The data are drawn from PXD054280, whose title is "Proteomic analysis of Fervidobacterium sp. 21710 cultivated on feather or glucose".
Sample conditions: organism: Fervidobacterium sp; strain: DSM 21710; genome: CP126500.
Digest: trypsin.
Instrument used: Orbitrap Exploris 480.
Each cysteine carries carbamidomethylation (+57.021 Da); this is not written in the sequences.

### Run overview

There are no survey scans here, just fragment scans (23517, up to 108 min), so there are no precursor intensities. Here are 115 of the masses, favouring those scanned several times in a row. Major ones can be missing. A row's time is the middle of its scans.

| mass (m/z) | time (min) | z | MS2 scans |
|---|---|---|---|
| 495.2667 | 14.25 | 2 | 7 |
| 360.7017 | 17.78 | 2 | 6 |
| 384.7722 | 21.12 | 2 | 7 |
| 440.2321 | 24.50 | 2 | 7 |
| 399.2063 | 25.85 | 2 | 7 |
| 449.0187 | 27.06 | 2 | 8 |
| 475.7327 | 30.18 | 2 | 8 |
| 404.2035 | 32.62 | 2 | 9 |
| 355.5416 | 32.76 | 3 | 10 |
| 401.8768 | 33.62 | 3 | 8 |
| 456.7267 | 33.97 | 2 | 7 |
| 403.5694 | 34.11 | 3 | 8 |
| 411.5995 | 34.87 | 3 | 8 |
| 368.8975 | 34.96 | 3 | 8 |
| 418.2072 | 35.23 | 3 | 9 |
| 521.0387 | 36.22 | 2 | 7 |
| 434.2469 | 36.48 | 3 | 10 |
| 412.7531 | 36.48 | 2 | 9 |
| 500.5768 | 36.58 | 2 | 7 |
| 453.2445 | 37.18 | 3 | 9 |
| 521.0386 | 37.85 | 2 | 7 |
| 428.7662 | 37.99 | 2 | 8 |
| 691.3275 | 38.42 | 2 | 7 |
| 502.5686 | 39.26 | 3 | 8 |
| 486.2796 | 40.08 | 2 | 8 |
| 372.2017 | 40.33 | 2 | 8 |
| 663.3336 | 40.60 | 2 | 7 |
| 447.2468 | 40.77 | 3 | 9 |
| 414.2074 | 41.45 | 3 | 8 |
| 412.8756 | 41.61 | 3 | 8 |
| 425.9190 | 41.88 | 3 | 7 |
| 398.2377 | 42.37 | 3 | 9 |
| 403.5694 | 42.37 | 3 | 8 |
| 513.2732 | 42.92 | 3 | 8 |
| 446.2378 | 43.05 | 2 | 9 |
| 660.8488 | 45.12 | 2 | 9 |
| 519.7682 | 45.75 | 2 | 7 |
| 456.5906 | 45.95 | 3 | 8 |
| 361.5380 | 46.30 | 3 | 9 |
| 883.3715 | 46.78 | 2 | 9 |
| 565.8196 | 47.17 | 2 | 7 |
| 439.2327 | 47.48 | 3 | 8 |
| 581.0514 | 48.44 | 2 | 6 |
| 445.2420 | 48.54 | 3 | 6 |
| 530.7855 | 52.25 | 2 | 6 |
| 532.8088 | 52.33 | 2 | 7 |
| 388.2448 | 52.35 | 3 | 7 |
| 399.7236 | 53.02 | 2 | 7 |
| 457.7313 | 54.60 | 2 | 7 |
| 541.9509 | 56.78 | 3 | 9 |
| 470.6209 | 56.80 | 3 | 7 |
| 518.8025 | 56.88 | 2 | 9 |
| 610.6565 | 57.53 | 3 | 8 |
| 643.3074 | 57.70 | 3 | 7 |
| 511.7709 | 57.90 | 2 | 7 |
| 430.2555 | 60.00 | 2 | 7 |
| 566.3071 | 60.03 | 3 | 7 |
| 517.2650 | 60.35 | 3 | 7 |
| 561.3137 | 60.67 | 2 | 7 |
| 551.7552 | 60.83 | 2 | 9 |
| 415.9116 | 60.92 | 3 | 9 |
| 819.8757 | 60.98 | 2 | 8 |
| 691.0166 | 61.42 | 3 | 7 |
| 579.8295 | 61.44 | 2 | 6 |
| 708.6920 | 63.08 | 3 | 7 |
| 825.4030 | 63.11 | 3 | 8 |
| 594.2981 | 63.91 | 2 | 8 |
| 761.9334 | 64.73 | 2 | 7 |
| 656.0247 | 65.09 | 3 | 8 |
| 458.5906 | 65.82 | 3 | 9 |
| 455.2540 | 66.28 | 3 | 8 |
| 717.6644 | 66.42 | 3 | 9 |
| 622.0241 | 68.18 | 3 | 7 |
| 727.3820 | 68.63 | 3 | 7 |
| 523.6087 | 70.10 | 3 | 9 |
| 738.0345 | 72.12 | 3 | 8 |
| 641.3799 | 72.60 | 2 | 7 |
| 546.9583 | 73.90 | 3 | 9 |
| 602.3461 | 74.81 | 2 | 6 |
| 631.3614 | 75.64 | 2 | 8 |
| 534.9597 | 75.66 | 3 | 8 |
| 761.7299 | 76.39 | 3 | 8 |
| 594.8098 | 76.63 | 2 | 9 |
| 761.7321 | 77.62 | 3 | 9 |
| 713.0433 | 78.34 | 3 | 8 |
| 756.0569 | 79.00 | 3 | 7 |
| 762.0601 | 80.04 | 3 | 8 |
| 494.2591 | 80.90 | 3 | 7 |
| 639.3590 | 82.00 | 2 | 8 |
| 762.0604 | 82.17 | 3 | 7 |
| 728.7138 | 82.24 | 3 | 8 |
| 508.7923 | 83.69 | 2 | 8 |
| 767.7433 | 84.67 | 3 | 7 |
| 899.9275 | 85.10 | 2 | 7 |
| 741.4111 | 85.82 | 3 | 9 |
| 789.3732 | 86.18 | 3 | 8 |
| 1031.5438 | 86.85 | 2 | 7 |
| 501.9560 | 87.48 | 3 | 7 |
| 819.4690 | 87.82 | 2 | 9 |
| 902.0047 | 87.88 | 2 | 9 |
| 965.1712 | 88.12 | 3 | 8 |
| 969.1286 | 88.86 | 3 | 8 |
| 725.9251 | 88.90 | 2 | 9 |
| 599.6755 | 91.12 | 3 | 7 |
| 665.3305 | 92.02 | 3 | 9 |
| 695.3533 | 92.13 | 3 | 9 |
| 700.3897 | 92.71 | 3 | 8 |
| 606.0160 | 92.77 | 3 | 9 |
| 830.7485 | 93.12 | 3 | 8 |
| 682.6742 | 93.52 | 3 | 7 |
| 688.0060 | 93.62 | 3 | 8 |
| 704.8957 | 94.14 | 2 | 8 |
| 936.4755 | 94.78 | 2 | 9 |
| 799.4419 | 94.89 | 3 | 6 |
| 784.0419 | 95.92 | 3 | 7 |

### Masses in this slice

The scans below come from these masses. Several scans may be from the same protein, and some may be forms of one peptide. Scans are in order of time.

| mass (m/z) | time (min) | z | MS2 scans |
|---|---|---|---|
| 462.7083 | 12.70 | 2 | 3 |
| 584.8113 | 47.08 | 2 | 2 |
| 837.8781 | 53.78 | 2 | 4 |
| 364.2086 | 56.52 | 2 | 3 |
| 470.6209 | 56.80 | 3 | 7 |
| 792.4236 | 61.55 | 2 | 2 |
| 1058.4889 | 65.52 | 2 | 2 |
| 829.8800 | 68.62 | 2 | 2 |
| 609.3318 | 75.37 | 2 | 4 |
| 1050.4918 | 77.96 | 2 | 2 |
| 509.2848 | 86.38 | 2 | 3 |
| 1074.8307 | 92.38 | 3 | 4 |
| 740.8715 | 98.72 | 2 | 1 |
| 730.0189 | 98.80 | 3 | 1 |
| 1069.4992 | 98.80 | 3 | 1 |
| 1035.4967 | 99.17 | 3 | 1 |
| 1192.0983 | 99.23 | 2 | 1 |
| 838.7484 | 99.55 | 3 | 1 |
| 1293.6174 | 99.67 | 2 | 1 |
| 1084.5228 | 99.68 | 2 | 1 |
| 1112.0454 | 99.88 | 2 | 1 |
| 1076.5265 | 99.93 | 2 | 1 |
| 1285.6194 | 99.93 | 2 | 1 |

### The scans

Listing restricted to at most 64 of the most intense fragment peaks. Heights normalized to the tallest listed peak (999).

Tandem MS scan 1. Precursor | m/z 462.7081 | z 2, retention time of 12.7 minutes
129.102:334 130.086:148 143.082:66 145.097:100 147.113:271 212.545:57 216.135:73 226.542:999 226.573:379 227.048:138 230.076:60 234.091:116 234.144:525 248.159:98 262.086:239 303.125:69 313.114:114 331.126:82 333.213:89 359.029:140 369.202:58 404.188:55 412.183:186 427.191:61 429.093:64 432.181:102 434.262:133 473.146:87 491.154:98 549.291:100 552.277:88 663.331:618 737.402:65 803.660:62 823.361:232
Fragment annotation: 147.11 y1; 234.14 y2; 333.21 y3; 434.26 y4; 549.29 y5; 663.33 y6; 823.36 y7; 412.18 y7^2; 262.09 b2; 491.15 b4; 129.10 y1-H2O; 130.09 y1-NH3; 216.14 y2-H2O; 473.15 b4-H2O; 234.09 a2; 230.08 int. ND; 313.11 int. NDT-H2O; 331.13 int. NDT
Top hit: TCNDTVSK [confident, 99%]
Source protein: ABC transporter substrate-binding protein (ENL60_01750, A0A7V4KD55, Fervidobacterium pennivorans)

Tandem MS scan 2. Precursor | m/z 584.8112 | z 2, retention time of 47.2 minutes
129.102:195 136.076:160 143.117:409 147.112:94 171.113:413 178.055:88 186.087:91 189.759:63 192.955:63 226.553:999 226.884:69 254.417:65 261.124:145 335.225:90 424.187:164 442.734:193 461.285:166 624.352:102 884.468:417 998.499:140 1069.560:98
Fragment annotation: 147.11 y1; 461.29 y3; 624.35 y4; 884.47 y6; 442.73 y6^2; 998.50 y7; 1069.56 y8; 171.11 b2; 129.10 y1-H2O; 143.12 a2; 186.09 int. AN; 261.12 int. PY; 424.19 int. PYY; 136.08 Y immonium
Top hit: VANPYYWKK [confident, 99%]
Source protein: a variant or close relative of ABC transporter substrate-binding protein (ENL60_01750, A0A7V4KD55, Fervidobacterium pennivorans)

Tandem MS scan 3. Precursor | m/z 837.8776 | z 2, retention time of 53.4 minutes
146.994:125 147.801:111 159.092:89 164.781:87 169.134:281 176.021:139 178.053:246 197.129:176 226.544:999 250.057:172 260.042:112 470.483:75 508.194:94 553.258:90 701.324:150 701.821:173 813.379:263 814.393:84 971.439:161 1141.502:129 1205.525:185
Fragment annotation: 553.26 y4; 813.38 y6; 971.44 y8; 1205.53 y10; 701.32 y12^2; 159.09 W immonium; 701.82 y12^2 13C
Top hit: WSPVSM(ox)ASPYYNEK [fairly confident, 90%]
Source protein: a variant or close relative of ABC transporter substrate-binding protein (ENL60_01750, A0A7V4KD55, Fervidobacterium pennivorans)

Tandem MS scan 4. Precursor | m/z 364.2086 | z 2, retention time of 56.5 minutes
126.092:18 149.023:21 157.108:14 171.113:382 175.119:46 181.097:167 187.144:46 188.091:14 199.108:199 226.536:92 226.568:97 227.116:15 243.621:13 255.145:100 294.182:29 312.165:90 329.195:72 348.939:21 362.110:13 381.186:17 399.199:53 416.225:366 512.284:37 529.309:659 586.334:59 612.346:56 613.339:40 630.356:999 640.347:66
Fragment annotation: 175.12 y1; 329.20 y3; 416.23 y4; 529.31 y5; 630.36 y6; 199.11 b2; 157.11 y1-H2O; 255.15 y2-NH3; 312.17 y3-NH3; 399.20 y4-NH3; 512.28 y5-NH3; 612.35 y6-H2O; 181.10 b2-H2O; 294.18 b3-H2O; 171.11 a2
Top hit: PTLSGPR [confident, 99%]
Source protein: ABC transporter substrate-binding protein (ENL60_01750, A0A7V4KD55, Fervidobacterium pennivorans)

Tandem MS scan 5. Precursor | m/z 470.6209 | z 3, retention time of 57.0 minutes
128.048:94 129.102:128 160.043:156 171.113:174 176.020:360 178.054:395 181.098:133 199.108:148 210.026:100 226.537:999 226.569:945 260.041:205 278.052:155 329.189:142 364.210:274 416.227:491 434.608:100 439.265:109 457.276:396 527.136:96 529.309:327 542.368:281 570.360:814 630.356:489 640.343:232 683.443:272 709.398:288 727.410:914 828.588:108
Fragment annotation: 329.19 y3; 416.23 y4; 529.31 y5; 630.36 y6; 727.41 y7; 364.21 y7^2; 457.28 b5; 570.36 b6; 683.44 b7; 709.40 y7-H2O; 439.27 b5-H2O; 542.37 a6; 171.11 int. PT-CO; 181.10 int. PT-H2O; 199.11 int. PT
Top hit: KGGTLILPTLSGPR [tentative, 50%]; alternatively KGGTLIIPTLSGPR [tentative, 50%]
Mass alone cannot separate the I and L versions.
Source protein: ABC transporter substrate-binding protein (ENL60_01750, A0A7V4KD55, Fervidobacterium pennivorans)

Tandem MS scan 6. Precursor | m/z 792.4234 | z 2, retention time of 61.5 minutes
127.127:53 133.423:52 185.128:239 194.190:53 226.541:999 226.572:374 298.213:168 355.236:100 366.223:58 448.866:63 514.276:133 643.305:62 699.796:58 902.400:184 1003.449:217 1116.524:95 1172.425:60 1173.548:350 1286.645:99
Fragment annotation: 514.28 y5; 643.31 y6; 902.40 y9; 1003.45 y10; 1116.52 y11; 1173.55 y12; 1286.65 y13; 185.13 b2; 298.21 b3
Top hit: AIIIGLTGSDEPQGGR [confident, 99%]
Source protein: a variant or close relative of ABC transporter substrate-binding protein (ENL60_01750, A0A7V4KD55, Fervidobacterium pennivorans)

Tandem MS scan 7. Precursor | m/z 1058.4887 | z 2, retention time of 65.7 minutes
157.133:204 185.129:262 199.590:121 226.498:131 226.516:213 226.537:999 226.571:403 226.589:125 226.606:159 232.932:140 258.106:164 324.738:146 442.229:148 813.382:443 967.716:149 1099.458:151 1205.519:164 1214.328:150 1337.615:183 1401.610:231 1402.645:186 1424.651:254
Fragment annotation: 813.38 y6; 1205.52 y10; 185.13 b2; 442.23 b4; 157.13 a2
Top hit: AIEQWSPVSM(ox)ASPYYNEK [fairly confident, 90%]
Source protein: a variant or close relative of ABC transporter substrate-binding protein (ENL60_01750, A0A7V4KD55, Fervidobacterium pennivorans)

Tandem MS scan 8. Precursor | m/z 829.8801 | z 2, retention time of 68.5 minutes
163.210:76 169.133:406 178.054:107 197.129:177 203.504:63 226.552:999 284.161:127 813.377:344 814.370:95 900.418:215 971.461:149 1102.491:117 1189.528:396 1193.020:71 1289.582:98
Against scan 3, the neutral mass is about 16.00 Da lighter. The peaks in common include scan 3's y6 and y8. Moved by the same mass: scan 3's y10 to 1189.53.
Fragment annotation: 813.38 y6; 900.42 y7; 971.46 y8; 1102.49 y9; 1189.53 y10; 284.16 int. SPV
Top hit: WSPVSMASPYYNEK [fairly confident, 90%]
Source protein: a variant or close relative of ABC transporter substrate-binding protein (ENL60_01750, A0A7V4KD55, Fervidobacterium pennivorans)

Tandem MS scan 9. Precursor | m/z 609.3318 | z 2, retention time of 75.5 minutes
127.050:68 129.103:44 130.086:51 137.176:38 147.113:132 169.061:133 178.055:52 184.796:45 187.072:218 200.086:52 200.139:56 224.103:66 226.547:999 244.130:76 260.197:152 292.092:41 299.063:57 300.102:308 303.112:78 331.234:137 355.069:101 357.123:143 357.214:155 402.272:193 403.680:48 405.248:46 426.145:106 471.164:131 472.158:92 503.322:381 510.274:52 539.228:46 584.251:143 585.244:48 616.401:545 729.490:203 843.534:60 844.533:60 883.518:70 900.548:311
Fragment annotation: 147.11 y1; 260.20 y2; 331.23 y3; 402.27 y4; 503.32 y5; 616.40 y6; 729.49 y7; 843.53 y8; 900.55 y9; 187.07 b2; 129.10 y1-H2O; 130.09 y1-NH3; 883.52 y9-NH3; 169.06 b2-H2O; 300.10 b3-H2O; 357.12 b4-H2O; 471.16 b5-H2O; 584.25 b6-H2O; 244.13 int. TAA; 303.11 int. MGN; 357.21 int. ITAA; 844.53 y8 13C
Top hit: EGMGNIITAALK [confident, 99%]
Source protein: a variant or close relative of ABC transporter substrate-binding protein (ENL60_01750, A0A7V4KD55, Fervidobacterium pennivorans)

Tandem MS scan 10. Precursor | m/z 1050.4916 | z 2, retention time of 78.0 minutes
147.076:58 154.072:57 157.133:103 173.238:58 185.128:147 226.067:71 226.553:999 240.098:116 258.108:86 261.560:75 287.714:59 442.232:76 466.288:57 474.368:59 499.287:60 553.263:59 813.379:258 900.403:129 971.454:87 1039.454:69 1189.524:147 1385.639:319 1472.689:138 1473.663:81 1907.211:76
Relative to scan 7, this peptide measures about 15.99 Da lighter. Shared peaks include scan 7's b2, b4 and y6. Shifted by that mass: that scan's y10 to 1189.52.
Fragment annotation: 553.26 y4; 813.38 y6; 900.40 y7; 971.45 y8; 1189.52 y10; 1385.64 y12; 1472.69 y13; 185.13 b2; 442.23 b4; 157.13 a2; 240.10 int. EQ-H2O; 258.11 int. EQ
Top hit: AIEQWSPVSMASPYYNEK [confident, 99%]
Source protein: a variant or close relative of ABC transporter substrate-binding protein (ENL60_01750, A0A7V4KD55, Fervidobacterium pennivorans)

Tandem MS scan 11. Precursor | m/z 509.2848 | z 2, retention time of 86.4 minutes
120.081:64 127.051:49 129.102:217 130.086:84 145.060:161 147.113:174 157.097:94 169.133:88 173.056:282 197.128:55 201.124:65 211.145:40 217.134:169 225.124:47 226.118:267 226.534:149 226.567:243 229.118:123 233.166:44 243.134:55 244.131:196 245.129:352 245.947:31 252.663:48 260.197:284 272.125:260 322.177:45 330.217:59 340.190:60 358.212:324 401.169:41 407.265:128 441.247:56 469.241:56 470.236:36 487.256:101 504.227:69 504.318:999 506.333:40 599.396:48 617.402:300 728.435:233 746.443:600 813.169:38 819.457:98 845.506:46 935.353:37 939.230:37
Fragment annotation: 147.11 y1; 260.20 y2; 407.27 y3; 504.32 y4; 252.66 y4^2; 617.40 y5; 746.44 y6; 845.51 y7; 173.06 b2; 272.13 b3; 401.17 b4; 129.10 y1-H2O; 130.09 y1-NH3; 145.06 a2; 244.13 a3; 157.10 int. GV; 201.12 int. VQ(deam)-CO; 211.15 int. LP; 217.13 int. PF-CO; 229.12 int. VQ(deam); 243.13 int. Q(deam)L; 245.13 int. PF; 340.19 int. Q(deam)LP; 358.21 int. LPF; 487.26 int. Q(deam)LPF; 120.08 F immonium
Top hit: DGVQ(deam)LPFLK [confident, 99%]
Source protein: a variant or close relative of ABC transporter substrate-binding protein (ENL60_01750, A0A7V4KD55, Fervidobacterium pennivorans)

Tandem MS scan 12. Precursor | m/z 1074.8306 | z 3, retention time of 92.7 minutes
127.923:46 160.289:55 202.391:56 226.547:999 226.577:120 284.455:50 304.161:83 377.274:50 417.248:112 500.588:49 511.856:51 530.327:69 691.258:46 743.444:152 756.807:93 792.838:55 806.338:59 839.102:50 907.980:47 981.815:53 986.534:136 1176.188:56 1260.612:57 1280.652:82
Fragment annotation: 304.16 y2; 417.25 y3; 530.33 y4; 743.44 y7; 986.53 y9; 1280.65 y11; 691.26 b6; 756.81 b14^2; 806.34 b15^2
Top hit: TCNDTVSKETSSSDVIAM(ox)FM(ox)GWGGVLIER [fairly confident, 90%]
Source protein: ABC transporter substrate-binding protein (ENL60_01750, A0A7V4KD55, Fervidobacterium pennivorans)

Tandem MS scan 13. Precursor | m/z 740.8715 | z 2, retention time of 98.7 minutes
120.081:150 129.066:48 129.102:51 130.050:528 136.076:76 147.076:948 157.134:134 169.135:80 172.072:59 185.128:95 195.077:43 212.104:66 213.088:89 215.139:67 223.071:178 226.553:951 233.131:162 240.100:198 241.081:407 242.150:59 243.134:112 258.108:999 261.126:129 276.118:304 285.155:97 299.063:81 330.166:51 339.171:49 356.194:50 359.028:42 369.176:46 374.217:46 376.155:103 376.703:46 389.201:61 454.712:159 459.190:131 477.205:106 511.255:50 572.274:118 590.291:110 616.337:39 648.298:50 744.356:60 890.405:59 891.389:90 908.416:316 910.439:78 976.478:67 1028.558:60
Fragment annotation: 147.08 y1; 276.12 y2; 389.20 y3; 261.13 b2; 376.16 b3; 477.21 b4; 590.29 b5; 908.42 b8; 129.07 y1-H2O; 130.05 y1-NH3; 258.11 y2-H2O; 459.19 b4-H2O; 572.27 b5-H2O; 890.41 b8-H2O; 891.39 b8-NH3; 233.13 a2; 157.13 int. LA-CO; 172.07 int. NG; 185.13 int. LA; 215.14 int. TL; 242.15 int. GLA; 243.13 int. IE; 285.16 int. NGL; 330.17 int. IDT; 356.19 int. NGLA; 120.08 F immonium
Top hit: M(ox)IDTLFNGLAIEQ [confident, 99%]
Source protein: a variant or close relative of ABC transporter substrate-binding protein (ENL60_01750, A0A7V4KD55, Fervidobacterium pennivorans)

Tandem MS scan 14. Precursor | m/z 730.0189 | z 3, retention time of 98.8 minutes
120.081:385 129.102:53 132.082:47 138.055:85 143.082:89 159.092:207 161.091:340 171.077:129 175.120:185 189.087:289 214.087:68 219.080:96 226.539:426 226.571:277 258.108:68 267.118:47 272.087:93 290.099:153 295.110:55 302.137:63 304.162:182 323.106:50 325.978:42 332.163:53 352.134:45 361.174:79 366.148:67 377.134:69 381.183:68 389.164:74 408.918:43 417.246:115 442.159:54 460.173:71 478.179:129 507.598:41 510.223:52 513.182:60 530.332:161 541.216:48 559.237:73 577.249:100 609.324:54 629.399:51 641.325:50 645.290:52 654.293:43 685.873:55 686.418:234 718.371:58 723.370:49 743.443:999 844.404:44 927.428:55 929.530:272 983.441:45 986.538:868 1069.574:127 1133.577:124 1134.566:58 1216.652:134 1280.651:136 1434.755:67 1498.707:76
Fragment annotation: 175.12 y1; 304.16 y2; 417.25 y3; 530.33 y4; 189.09 b2; 478.18 b5; 577.25 b6; 171.08 b2-H2O; 258.11 b3-H2O; 460.17 b5-H2O; 559.24 b6-H2O; 161.09 a2; 272.09 int. SSD-H2O; 290.10 int. SSD; 302.14 int. SDV; 366.15 int. FMS; 377.13 int. SSSD; 120.08 F immonium; 159.09 W immonium
Top hit: TSSSDVIAMFMSWGGTLIER [fairly confident, 90%]
Source protein: a variant or close relative of ABC transporter substrate-binding protein (ENL60_01750, A0A7V4KD55, Fervidobacterium pennivorans)

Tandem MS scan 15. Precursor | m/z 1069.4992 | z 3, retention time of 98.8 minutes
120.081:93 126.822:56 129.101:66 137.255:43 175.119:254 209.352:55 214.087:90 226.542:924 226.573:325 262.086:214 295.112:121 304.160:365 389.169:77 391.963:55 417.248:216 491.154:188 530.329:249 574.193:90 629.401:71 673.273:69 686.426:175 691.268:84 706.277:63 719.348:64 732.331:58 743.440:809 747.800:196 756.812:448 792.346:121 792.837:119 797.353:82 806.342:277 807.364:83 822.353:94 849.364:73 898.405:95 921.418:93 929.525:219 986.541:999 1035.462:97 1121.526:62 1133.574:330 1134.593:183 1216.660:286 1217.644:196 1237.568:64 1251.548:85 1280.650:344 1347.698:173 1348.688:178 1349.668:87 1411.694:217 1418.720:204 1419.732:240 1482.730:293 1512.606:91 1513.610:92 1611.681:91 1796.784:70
Compared with scan 12, this peptide measures about 15.99 Da lighter. Shared peaks include that scan's b14^2, b15^2, y2, y3, y4, y7, y9 and y11.
Fragment annotation: 175.12 y1; 304.16 y2; 417.25 y3; 530.33 y4; 629.40 y5; 686.43 y6; 743.44 y7; 929.53 y8; 986.54 y9; 1133.57 y10; 1280.65 y11; 1411.69 y12; 1482.73 y13; 262.09 b2; 491.15 b4; 691.27 b6; 1035.46 b9; 1512.61 b14; 756.81 b14^2; 1611.68 b15; 806.34 b15^2; 898.41 b17^2; 1418.72 y13-CH4SO; 1349.67 y25-H2O^2; 574.19 b5-H2O; 673.27 b6-H2O; 747.80 b14-H2O^2; 797.35 b15-H2O^2; 295.11 int. FM(ox); 389.17 int. SSDV; 120.08 F immonium; 1419.73 y13-CH4SO 13C; 1513.61 b14 13C
Top hit: TCNDTVSKETSSSDVIAMFM(ox)GWGGVLIER [confident, 99%]
Source protein: ABC transporter substrate-binding protein (ENL60_01750, A0A7V4KD55, Fervidobacterium pennivorans)

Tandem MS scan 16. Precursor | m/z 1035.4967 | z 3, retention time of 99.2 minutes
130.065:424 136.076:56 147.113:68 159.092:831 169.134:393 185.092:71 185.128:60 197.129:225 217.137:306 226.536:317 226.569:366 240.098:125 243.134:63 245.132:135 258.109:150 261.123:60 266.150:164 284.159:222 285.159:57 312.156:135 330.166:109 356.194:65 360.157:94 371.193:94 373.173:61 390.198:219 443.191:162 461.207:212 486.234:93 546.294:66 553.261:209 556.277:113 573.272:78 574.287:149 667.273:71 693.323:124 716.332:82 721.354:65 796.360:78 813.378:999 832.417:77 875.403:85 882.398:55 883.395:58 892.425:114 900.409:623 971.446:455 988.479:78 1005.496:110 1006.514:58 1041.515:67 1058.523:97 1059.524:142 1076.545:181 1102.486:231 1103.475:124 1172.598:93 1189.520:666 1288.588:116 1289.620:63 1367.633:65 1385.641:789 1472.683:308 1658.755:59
Against scan 10, the neutral mass is about 1004.50 Da heavier. Shared peaks include that scan's y4, y6, y7, y8, y10, y12 and y13.
Fragment annotation: 147.11 y1; 390.20 y3; 553.26 y4; 716.33 y5; 813.38 y6; 900.41 y7; 971.45 y8; 1102.49 y9; 1189.52 y10; 1288.59 y11; 1385.64 y12; 693.32 y12^2; 1472.68 y13; 1658.76 y14; 245.13 b2; 360.16 b3; 461.21 b4; 574.29 b5; 721.35 b6; 892.43 b8; 1005.50 b9; 1076.55 b10; 373.17 y3-NH3; 796.36 y6-NH3; 882.40 y7-H2O; 1367.63 y12-H2O; 443.19 b4-H2O; 556.28 b5-H2O; 875.40 b8-NH3; 988.48 b9-NH3; 1058.52 b10-H2O; 1059.52 b10-NH3; 1172.60 b11-NH3; 217.14 a2; 546.29 a5; 169.13 int. PV-CO; 185.09 int. SP; 185.13 int. LA; 197.13 int. PV; 240.10 int. EQ-H2O; 243.13 int. IE; 258.11 int. EQ; 261.12 int. PY; 266.15 int. SPV-H2O; 284.16 int. SPV; 312.16 int. IDT-H2O; 330.17 int. IDT; 356.19 int. NGLA; 371.19 int. IEQ; 573.27 int. PVSMAS; 667.27 int. PYYNE; 136.08 Y immonium; 159.09 W immonium; 883.40 y7-H2O 13C
Top hit: MIDTLFNGLAIEQWSPVSMASPYYNEK [confident, 99%]
Source protein: a variant or close relative of ABC transporter substrate-binding protein (ENL60_01750, A0A7V4KD55, Fervidobacterium pennivorans)

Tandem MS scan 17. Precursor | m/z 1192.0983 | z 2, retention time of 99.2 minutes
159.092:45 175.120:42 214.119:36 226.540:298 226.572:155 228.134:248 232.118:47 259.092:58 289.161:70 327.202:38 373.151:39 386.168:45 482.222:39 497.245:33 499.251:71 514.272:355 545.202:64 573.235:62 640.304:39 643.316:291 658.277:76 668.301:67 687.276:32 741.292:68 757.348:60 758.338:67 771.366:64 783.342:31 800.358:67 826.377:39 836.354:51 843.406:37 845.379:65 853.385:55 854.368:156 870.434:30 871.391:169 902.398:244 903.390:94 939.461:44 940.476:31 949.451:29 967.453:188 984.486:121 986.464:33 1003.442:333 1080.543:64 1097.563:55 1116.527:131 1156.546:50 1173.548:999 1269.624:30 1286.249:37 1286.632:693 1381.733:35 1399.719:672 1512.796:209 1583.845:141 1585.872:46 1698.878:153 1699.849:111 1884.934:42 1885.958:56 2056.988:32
Compared with scan 6, this peptide measures about 799.35 Da heavier. Recurring here: that scan's y5, y6, y9, y10, y11, y12 and y13. Shifted by that mass: that scan's b2 to 984.49 (b9 here), b3 to 1097.56 (b10 here).
Fragment annotation: 175.12 y1; 289.16 y3; 514.27 y5; 643.32 y6; 758.34 y7; 845.38 y8; 902.40 y9; 1003.44 y10; 1116.53 y11; 1173.55 y12; 1286.63 y13; 1399.72 y14; 1512.80 y15; 1583.85 y16; 1698.88 y17; 1884.93 y18; 2056.99 y20; 228.13 b2; 327.20 b3; 499.25 b5; 800.36 b7; 871.39 b8; 984.49 b9; 1097.56 b10; 497.25 y5-NH3; 482.22 b5-NH3; 668.30 b6-NH3; 853.39 b8-H2O; 854.37 b8-NH3; 967.45 b9-NH3; 1080.54 b10-NH3; 214.12 int. NV; 373.15 int. WDA; 386.17 int. NVGD; 159.09 W immonium
Top hit: LNVGDWDAIIIGLTGSDEPQGGR [confident, 99%]
Source protein: a variant or close relative of ABC transporter substrate-binding protein (ENL60_01750, A0A7V4KD55, Fervidobacterium pennivorans)

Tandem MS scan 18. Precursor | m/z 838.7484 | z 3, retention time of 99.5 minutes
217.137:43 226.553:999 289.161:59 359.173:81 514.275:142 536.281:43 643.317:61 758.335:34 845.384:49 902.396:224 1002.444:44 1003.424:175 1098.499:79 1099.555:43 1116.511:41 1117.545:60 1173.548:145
Relative to scan 17, this peptide measures about 131.04 Da heavier. Recurring here: scan 17's y5, y6, y7, y8, y9, y10, y11 and y12. Moved by the same mass: scan 17's b2 to 359.17 (b3 here), b8 to 1002.44 (b9 here).
Fragment annotation: 289.16 y3; 514.28 y5; 643.32 y6; 758.34 y7; 845.38 y8; 902.40 y9; 1003.42 y10; 1116.51 y11; 1173.55 y12; 359.17 b3; 1002.44 b9; 1098.50 b10-NH3; 217.14 a2
Top hit: MLNVGDWDAIIIGLTGSDEPQGGR [fairly confident, 90%]
Source protein: a variant or close relative of ABC transporter substrate-binding protein (ENL60_01750, A0A7V4KD55, Fervidobacterium pennivorans)

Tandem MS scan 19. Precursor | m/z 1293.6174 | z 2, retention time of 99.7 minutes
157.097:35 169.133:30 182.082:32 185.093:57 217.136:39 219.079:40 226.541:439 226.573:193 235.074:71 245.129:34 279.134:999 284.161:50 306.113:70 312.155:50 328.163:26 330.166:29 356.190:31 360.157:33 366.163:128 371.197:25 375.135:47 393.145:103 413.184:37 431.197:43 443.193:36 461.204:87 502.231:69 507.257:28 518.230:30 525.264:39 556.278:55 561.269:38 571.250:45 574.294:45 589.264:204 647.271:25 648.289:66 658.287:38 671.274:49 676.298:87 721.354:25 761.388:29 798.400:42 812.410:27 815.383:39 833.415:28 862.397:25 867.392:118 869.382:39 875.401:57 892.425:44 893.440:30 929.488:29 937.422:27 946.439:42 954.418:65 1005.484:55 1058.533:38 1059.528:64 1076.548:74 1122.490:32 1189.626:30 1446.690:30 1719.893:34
Relative to scan 16, this peptide measures about 518.25 Da lighter. The peaks in common include scan 16's b2, b3, b4, b5, b6, b8 and b10. Moved by the same mass: scan 16's y10 to 671.27 (y6 here), y12 to 867.39 (y8 here), y13 to 954.42 (y9 here).
Fragment annotation: 182.08 y1; 279.13 y2; 366.16 y3; 671.27 y6; 867.39 y8; 954.42 y9; 245.13 b2; 360.16 b3; 461.20 b4; 574.29 b5; 721.35 b6; 892.43 b8; 1076.55 b10; 1189.63 b11; 1122.49 y10-H2O; 1446.69 y13-CH4SO; 443.19 b4-H2O; 556.28 b5-H2O; 875.40 b8-NH3; 1058.53 b10-H2O; 1059.53 b10-NH3; 217.14 a2; 157.10 int. SP-CO; 185.09 int. SP; 219.08 int. M(ox)A; 235.07 int. SM(ox); 284.16 int. SPV; 306.11 int. SM(ox)A; 312.16 int. IDT-H2O; 330.17 int. IDT; 356.19 int. NGLA; 393.15 int. SM(ox)AS; 431.20 int. PVSM(ox); 502.23 int. PVSM(ox)A; 589.26 int. PVSM(ox)AS
Top hit: MIDTLFNGLAIEQWSPVSM(ox)ASPY [confident, 99%]
Source protein: a variant or close relative of ABC transporter substrate-binding protein (ENL60_01750, A0A7V4KD55, Fervidobacterium pennivorans)

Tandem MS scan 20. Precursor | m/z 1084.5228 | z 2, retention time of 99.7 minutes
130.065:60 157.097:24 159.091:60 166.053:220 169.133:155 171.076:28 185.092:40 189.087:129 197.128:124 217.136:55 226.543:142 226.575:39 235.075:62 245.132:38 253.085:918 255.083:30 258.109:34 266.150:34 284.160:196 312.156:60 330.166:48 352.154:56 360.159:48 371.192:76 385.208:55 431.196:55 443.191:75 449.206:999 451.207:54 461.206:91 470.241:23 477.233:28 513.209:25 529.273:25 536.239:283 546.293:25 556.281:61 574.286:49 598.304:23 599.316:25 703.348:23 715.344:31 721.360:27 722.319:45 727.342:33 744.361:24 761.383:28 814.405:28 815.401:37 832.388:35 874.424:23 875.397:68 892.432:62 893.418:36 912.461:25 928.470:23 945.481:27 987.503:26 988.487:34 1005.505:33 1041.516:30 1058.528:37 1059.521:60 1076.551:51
Against scan 19, this peptide measures about 418.19 Da lighter. The peaks in common include scan 19's b2, b3, b4, b5, b6, b8 and b10. Shifted by that mass: scan 19's y6 to 253.09 (y2 here), y8 to 449.21 (y4 here), y9 to 536.24 (y5 here).
Fragment annotation: 166.05 y1; 253.09 y2; 352.15 y3; 449.21 y4; 536.24 y5; 722.32 y6; 245.13 b2; 360.16 b3; 461.21 b4; 574.29 b5; 721.36 b6; 892.43 b8; 1005.51 b9; 1076.55 b10; 189.09 y2-CH4SO; 235.08 y2-H2O; 385.21 y4-CH4SO; 431.20 y4-H2O; 556.28 b5-H2O; 703.35 b6-H2O; 875.40 b8-NH3; 987.50 b9-H2O; 988.49 b9-NH3; 1058.53 b10-H2O; 1059.52 b10-NH3; 217.14 a2; 546.29 a5; 157.10 int. SP-CO; 169.13 int. PV-CO; 185.09 int. SP; 197.13 int. PV; 258.11 int. EQ; 266.15 int. SPV-H2O; 284.16 int. SPV; 312.16 int. IDT-H2O; 330.17 int. IDT; 371.19 int. IEQ; 470.24 int. WSPV; 477.23 int. DTLF; 159.09 W immonium
Top hit: MIDTLFNGLAIEQWSPVSM(ox) [confident, 99%]
Source protein: a variant or close relative of ABC transporter substrate-binding protein (ENL60_01750, A0A7V4KD55, Fervidobacterium pennivorans)

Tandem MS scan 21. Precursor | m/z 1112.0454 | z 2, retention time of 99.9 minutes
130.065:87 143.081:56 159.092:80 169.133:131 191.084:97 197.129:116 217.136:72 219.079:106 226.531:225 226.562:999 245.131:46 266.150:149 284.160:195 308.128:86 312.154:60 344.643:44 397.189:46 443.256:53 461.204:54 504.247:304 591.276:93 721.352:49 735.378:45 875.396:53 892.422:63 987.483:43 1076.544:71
Relative to scan 16, the neutral mass is about 881.39 Da lighter. The peaks in common include that scan's b2, b4, b6, b8 and b10. Shifted by that mass: that scan's y10 to 308.13 (y3 here), y12 to 504.25 (y5 here).
Fragment annotation: 308.13 y3; 504.25 y5; 591.28 y6; 245.13 b2; 461.20 b4; 721.35 b6; 892.42 b8; 1076.54 b10; 875.40 b8-NH3; 987.48 b9-H2O; 217.14 a2; 266.15 int. SPV-H2O; 284.16 int. SPV; 159.09 W immonium
Top hit: MIDTLFNGLAIEQWSPVSMA [fairly confident, 90%]
Source protein: a variant or close relative of ABC transporter substrate-binding protein (ENL60_01750, A0A7V4KD55, Fervidobacterium pennivorans)

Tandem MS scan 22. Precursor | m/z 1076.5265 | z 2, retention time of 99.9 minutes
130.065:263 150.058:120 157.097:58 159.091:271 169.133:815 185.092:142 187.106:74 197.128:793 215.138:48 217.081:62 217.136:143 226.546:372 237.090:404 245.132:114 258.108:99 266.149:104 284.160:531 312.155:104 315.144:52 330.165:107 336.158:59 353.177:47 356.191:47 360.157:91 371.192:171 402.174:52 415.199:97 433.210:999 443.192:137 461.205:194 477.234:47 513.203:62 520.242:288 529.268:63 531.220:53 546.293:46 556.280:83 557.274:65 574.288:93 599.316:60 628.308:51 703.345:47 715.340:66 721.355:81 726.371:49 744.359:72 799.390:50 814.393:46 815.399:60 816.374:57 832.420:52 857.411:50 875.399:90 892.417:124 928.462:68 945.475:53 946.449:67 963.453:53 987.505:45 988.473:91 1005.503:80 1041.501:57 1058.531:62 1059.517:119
Relative to scan 20, this peptide measures about 15.99 Da lighter. The peaks in common include that scan's b2, b3, b4, b5, b6, b8 and b9. Moved by the same mass: that scan's y1 to 150.06, y2 to 237.09, y3 to 336.16, y4 to 433.21, y5 to 520.24.
Fragment annotation: 150.06 y1; 237.09 y2; 336.16 y3; 433.21 y4; 520.24 y5; 245.13 b2; 360.16 b3; 461.21 b4; 574.29 b5; 721.36 b6; 892.42 b8; 1005.50 b9; 415.20 y4-H2O; 816.37 y7-H2O; 443.19 b4-H2O; 556.28 b5-H2O; 703.35 b6-H2O; 875.40 b8-NH3; 988.47 b9-NH3; 1058.53 b10-H2O; 1059.52 b10-NH3; 217.14 a2; 546.29 a5; 157.10 int. SP-CO; 169.13 int. PV-CO; 185.09 int. SP; 187.11 int. VS; 197.13 int. PV; 215.14 int. TL; 217.08 int. DT; 258.11 int. EQ; 266.15 int. SPV-H2O; 284.16 int. SPV; 312.16 int. IDT-H2O; 315.14 int. QW; 330.17 int. IDT; 356.19 int. NGLA; 371.19 int. IEQ; 402.17 int. QWS; 477.23 int. DTLF; 531.22 int. EQWS; 159.09 W immonium
Top hit: MIDTLFNGLAIEQWSPVSM [confident, 99%]
Source protein: a variant or close relative of ABC transporter substrate-binding protein (ENL60_01750, A0A7V4KD55, Fervidobacterium pennivorans)

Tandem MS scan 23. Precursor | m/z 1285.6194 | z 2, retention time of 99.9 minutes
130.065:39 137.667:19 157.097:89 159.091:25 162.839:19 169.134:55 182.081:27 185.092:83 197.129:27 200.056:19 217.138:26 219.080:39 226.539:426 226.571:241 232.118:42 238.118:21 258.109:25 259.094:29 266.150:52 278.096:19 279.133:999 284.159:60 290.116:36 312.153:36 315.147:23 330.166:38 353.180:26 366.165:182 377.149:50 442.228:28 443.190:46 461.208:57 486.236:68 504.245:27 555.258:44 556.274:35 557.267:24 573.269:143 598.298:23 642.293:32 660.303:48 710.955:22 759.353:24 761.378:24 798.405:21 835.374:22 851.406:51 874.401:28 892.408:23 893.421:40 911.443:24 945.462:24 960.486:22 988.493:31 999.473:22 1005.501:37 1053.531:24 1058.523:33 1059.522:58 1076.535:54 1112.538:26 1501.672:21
Compared with scan 19, this peptide measures about 16.00 Da lighter. Shared peaks include scan 19's b4, b8, b10, y1, y2 and y3. Shifted by that mass: that scan's y8 to 851.41.
Fragment annotation: 182.08 y1; 279.13 y2; 366.17 y3; 851.41 y8; 461.21 b4; 892.41 b8; 1005.50 b9; 1076.54 b10; 443.19 b4-H2O; 556.27 b5-H2O; 874.40 b8-H2O; 988.49 b9-NH3; 1058.52 b10-H2O; 1059.52 b10-NH3; 217.14 a2; 157.10 int. SP-CO; 169.13 int. PV-CO; 185.09 int. SP; 197.13 int. PV; 219.08 int. SM; 258.11 int. EQ; 266.15 int. SPV-H2O; 284.16 int. SPV; 290.12 int. SMA; 312.15 int. IDT-H2O; 315.15 int. QW; 330.17 int. IDT; 377.15 int. SMAS; 442.23 int. AIEQ; 486.24 int. PVSMA; 557.27 int. IEQW; 573.27 int. PVSMAS; 159.09 W immonium
Top hit: MIDTLFNGLAIEQWSPVSMASPY [fairly confident, 90%]
Source protein: a variant or close relative of ABC transporter substrate-binding protein (ENL60_01750, A0A7V4KD55, Fervidobacterium pennivorans)

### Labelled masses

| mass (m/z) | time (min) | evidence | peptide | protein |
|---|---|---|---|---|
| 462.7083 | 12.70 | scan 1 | TCNDTVSK | ABC transporter substrate-binding protein (A0A7V4KD55) |
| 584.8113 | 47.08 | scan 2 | VANPYYWKK | a variant or close relative of ABC transporter substrate-binding protein (A0A7V4KD55) |
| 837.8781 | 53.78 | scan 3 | WSPVSM(ox)ASPYYNEK | a variant or close relative of ABC transporter substrate-binding protein (A0A7V4KD55) |
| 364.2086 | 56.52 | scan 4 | PTLSGPR | ABC transporter substrate-binding protein (A0A7V4KD55) |
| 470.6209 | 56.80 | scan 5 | KGGTLILPTLSGPR (I or L uncertain) | ABC transporter substrate-binding protein (A0A7V4KD55) |
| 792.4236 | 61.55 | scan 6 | AIIIGLTGSDEPQGGR | a variant or close relative of ABC transporter substrate-binding protein (A0A7V4KD55) |
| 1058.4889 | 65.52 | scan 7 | AIEQWSPVSM(ox)ASPYYNEK | a variant or close relative of ABC transporter substrate-binding protein (A0A7V4KD55) |
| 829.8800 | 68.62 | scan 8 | WSPVSMASPYYNEK | a variant or close relative of ABC transporter substrate-binding protein (A0A7V4KD55) |
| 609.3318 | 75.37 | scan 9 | EGMGNIITAALK | a variant or close relative of ABC transporter substrate-binding protein (A0A7V4KD55) |
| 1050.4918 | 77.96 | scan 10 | AIEQWSPVSMASPYYNEK | a variant or close relative of ABC transporter substrate-binding protein (A0A7V4KD55) |
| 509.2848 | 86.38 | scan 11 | DGVQ(deam)LPFLK | a variant or close relative of ABC transporter substrate-binding protein (A0A7V4KD55) |
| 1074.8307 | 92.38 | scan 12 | TCNDTVSKETSSSDVIAM(ox)FM(ox)GWGGVLIER | ABC transporter substrate-binding protein (A0A7V4KD55) |
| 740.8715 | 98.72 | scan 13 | M(ox)IDTLFNGLAIEQ | a variant or close relative of ABC transporter substrate-binding protein (A0A7V4KD55) |
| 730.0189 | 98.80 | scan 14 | TSSSDVIAMFMSWGGTLIER | a variant or close relative of ABC transporter substrate-binding protein (A0A7V4KD55) |
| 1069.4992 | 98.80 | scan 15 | TCNDTVSKETSSSDVIAMFM(ox)GWGGVLIER | ABC transporter substrate-binding protein (A0A7V4KD55) |
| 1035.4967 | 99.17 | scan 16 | MIDTLFNGLAIEQWSPVSMASPYYNEK | a variant or close relative of ABC transporter substrate-binding protein (A0A7V4KD55) |
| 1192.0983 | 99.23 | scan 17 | LNVGDWDAIIIGLTGSDEPQGGR | a variant or close relative of ABC transporter substrate-binding protein (A0A7V4KD55) |
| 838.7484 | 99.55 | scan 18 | MLNVGDWDAIIIGLTGSDEPQGGR | a variant or close relative of ABC transporter substrate-binding protein (A0A7V4KD55) |
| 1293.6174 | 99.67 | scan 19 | MIDTLFNGLAIEQWSPVSM(ox)ASPY | a variant or close relative of ABC transporter substrate-binding protein (A0A7V4KD55) |
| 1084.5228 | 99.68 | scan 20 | MIDTLFNGLAIEQWSPVSM(ox) | a variant or close relative of ABC transporter substrate-binding protein (A0A7V4KD55) |
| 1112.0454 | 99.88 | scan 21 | MIDTLFNGLAIEQWSPVSMA | a variant or close relative of ABC transporter substrate-binding protein (A0A7V4KD55) |
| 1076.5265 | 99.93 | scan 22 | MIDTLFNGLAIEQWSPVSM | a variant or close relative of ABC transporter substrate-binding protein (A0A7V4KD55) |
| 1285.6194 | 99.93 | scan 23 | MIDTLFNGLAIEQWSPVSMASPY | a variant or close relative of ABC transporter substrate-binding protein (A0A7V4KD55) |

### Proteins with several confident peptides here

- Scans 1, 2, 3, 4, 5, 6, 7, 8, 9, 10, 11, 12, 13, 14, 15, 16, 17, 18, 19, 20, 21, 22 and 23: 18 peptides of ABC transporter substrate-binding protein (ENL60_01750, A0A7V4KD55, Fervidobacterium pennivorans) or of its close relatives.